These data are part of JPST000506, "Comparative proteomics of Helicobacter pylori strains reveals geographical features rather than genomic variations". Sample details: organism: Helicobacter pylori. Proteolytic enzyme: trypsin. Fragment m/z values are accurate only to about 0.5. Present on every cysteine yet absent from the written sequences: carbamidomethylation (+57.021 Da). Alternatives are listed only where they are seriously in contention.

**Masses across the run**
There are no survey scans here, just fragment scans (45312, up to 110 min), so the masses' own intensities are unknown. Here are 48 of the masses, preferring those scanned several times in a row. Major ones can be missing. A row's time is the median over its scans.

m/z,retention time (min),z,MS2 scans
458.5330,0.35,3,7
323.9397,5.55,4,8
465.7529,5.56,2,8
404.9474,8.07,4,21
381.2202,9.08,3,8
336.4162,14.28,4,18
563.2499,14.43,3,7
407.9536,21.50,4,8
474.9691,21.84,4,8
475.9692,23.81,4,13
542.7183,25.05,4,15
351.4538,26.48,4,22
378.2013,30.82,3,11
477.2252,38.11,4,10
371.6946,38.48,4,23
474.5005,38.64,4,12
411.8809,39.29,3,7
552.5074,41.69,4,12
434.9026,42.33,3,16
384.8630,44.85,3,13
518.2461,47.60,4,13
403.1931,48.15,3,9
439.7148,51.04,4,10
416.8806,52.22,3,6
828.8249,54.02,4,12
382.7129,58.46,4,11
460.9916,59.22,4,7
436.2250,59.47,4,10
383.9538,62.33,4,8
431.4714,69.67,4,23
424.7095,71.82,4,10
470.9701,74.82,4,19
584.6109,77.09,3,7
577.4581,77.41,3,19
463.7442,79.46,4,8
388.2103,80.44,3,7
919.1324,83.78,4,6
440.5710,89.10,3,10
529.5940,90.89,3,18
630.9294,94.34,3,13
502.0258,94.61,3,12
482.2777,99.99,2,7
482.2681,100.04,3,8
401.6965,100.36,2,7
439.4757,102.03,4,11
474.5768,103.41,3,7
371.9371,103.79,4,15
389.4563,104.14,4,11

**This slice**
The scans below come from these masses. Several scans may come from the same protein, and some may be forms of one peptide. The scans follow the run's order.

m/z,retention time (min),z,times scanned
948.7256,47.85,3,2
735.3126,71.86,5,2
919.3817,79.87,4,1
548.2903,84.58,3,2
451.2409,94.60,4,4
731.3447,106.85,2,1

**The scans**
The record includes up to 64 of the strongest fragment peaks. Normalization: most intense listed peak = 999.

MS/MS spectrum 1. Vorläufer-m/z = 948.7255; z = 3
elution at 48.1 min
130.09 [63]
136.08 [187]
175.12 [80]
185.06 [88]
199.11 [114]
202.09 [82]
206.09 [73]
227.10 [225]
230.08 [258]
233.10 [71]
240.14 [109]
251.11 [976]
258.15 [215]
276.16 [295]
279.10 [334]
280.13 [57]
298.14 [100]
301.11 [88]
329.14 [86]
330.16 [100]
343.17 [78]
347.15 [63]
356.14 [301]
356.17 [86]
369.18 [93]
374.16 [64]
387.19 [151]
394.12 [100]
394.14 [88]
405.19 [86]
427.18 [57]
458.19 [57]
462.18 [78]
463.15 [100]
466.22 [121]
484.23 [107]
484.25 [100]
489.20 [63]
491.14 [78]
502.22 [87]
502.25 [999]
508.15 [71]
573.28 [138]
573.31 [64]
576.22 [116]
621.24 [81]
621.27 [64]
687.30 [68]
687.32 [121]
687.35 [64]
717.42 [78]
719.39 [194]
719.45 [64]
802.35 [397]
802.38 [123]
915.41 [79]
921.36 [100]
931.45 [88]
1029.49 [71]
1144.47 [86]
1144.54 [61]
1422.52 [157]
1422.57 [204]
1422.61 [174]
Labelled peaks: -
ID: none found

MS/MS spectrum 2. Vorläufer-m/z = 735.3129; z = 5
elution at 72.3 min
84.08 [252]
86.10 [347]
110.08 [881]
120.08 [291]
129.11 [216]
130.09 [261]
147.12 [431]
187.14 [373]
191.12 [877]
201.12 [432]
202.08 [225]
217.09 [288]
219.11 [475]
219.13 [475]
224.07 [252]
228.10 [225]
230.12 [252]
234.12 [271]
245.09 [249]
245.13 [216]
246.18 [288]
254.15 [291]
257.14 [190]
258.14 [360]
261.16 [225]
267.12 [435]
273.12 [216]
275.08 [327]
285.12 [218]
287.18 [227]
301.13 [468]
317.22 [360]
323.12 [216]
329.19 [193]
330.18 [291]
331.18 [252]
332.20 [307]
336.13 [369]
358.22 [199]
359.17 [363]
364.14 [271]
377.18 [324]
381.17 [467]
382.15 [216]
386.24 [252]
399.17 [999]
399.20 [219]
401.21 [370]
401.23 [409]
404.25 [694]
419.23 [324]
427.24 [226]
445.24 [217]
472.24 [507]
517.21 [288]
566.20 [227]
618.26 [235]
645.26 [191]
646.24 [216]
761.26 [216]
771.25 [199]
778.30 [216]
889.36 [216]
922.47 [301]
Labelled peaks: 399.17 (b3), 110.08 (imm. H), 147.12 (y1), 317.22 (y6²⁺), 86.10 (imm. L/I), 332.20 (b5²⁺), 922.47 (y9), 120.08 (imm. F), 234.12 (a2), 130.09 (y1-NH3), 245.09 (b2-NH3), 646.24 (b5-NH3), 761.26 (b6-NH3), 778.30 (b6), 129.11 (y1-H2O), 889.36 (y18²⁺ or b7-H2O), 645.26 (b5-H2O)
ID: NFHYTDENGNGTTINCGGSTNSNGTHSSN[+0.9840]GTNTLK, less likely or NFHYTDENGNGTTINCGGSTNSDGTHSSNGTNTLK, less likely

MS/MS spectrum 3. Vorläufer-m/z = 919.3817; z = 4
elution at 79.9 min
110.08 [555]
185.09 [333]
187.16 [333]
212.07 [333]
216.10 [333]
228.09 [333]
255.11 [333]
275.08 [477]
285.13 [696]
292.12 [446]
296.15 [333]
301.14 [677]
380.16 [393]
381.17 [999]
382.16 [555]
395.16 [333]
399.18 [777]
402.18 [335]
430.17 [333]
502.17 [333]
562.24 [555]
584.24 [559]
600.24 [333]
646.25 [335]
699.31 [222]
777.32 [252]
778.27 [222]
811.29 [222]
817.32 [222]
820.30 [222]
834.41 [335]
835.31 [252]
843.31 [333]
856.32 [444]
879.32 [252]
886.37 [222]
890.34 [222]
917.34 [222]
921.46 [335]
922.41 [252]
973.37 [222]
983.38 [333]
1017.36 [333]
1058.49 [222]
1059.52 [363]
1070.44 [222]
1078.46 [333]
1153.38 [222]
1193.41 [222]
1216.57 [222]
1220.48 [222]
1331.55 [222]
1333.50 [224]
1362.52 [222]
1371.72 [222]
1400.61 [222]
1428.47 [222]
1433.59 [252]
Labelled peaks: 381.17 (b3-H2O), 399.18 (b3), 110.08 (imm. H), 562.24 (b4), 983.38 (b18²⁺), 1078.46 (b9), 879.32 (a7), 1333.50 (b12-NH3), 890.34 (b7-NH3)
ID: NFHYTDENGNGTIINCGGSINSDGTHSFNGTNM[+15.9949]L, about even

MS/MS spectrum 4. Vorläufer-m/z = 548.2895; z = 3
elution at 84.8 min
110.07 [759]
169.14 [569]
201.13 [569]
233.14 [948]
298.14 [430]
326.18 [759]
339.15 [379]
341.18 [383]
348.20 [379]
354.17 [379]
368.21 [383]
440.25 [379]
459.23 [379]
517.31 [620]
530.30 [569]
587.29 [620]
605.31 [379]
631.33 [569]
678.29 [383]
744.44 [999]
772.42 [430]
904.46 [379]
Labelled peaks: -
ID: unknown

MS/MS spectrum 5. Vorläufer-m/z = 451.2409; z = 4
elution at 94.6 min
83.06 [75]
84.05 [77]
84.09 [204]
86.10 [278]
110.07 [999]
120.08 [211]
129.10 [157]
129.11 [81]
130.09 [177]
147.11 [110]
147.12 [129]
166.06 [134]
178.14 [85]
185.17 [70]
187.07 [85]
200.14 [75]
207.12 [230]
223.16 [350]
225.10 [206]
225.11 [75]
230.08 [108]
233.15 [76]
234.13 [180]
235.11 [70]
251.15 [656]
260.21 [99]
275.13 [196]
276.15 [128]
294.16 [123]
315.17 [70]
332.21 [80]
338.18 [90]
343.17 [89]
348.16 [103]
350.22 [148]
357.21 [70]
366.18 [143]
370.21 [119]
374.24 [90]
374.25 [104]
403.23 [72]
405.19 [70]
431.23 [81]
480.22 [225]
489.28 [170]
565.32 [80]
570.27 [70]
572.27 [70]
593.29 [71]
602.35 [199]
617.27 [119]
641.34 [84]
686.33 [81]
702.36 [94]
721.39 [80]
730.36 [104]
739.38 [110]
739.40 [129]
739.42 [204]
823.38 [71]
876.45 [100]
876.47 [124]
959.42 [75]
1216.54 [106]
Labelled peaks: 251.15 (b2), 223.16 (a2), 86.10 (imm. L/I), 120.08 (imm. F), 130.09 (y1-NH3), 129.10 (y1-H2O), 350.22 (b3), 147.12 (y1), 370.21 (y4-H2O), 260.21 (y2), 431.23 (b4-H2O), 332.21 (b3-H2O), 565.32 (a6), 233.15 (b2-H2O), 225.11 (b4²⁺), 593.29 (b6), 570.27 (y6-H2O)
ID: YSVVGSM[+15.9949]QAFKSIGAIK, highly likely

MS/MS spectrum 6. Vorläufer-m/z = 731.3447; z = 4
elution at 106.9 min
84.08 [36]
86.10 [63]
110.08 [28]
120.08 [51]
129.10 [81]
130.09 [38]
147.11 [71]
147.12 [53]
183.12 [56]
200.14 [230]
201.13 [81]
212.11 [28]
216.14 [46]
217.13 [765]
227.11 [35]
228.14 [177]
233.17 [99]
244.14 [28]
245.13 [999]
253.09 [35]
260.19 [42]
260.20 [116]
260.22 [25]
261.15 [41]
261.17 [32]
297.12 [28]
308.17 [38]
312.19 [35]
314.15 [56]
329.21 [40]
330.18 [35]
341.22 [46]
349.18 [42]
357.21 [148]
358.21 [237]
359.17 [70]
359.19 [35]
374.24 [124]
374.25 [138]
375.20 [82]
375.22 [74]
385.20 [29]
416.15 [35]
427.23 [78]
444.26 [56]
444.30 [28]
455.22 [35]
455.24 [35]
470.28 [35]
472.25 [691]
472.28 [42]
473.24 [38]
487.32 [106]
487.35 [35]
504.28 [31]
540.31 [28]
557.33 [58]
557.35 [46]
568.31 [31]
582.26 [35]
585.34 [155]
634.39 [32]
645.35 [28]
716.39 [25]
Labelled peaks: 200.14 (b2), 487.32 (b9²⁺), 129.10 (y1-H2O), 147.11 (y1), 86.10 (imm. L/I), 120.08 (imm. F)
ID: QACGLSVEKNNMVSLFETLENFDFK selected as M+2, less likely or QACGLSVEKN[+0.9840]NMVSLFETLENFDFK selected as M+1, less likely or QACGLSVEKNN[+0.9840]MVSLFETLENFDFK selected as M+1, less likely or APNHPKKEESPQENAQEEM[+15.9949]IEETIK, less likely

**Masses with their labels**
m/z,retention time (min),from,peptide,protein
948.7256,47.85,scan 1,no label,-
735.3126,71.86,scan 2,NFHYTDENGNGTTINCGGSTNSNGTHSSN[+0.9840]GTNTLK (only a guess),"a variant or close relative of hopQ, if the peptide is right"
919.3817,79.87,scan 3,NFHYTDENGNGTIINCGGSINSDGTHSFNGTNM[+15.9949]L (uncertain),"a variant or close relative of hopQ, if the peptide is right"
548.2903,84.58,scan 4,no label,-
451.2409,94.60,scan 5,YSVVGSM[+15.9949]QAFKSIGAIK,-
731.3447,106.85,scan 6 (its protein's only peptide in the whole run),QACGLSVEKNNMVSLFETLENFDFK selected as M+2 (only a guess),"Single-stranded-DNA-specific exonuclease RecJ (A0A1A9HB70), if the peptide is right (rests on one peptide)"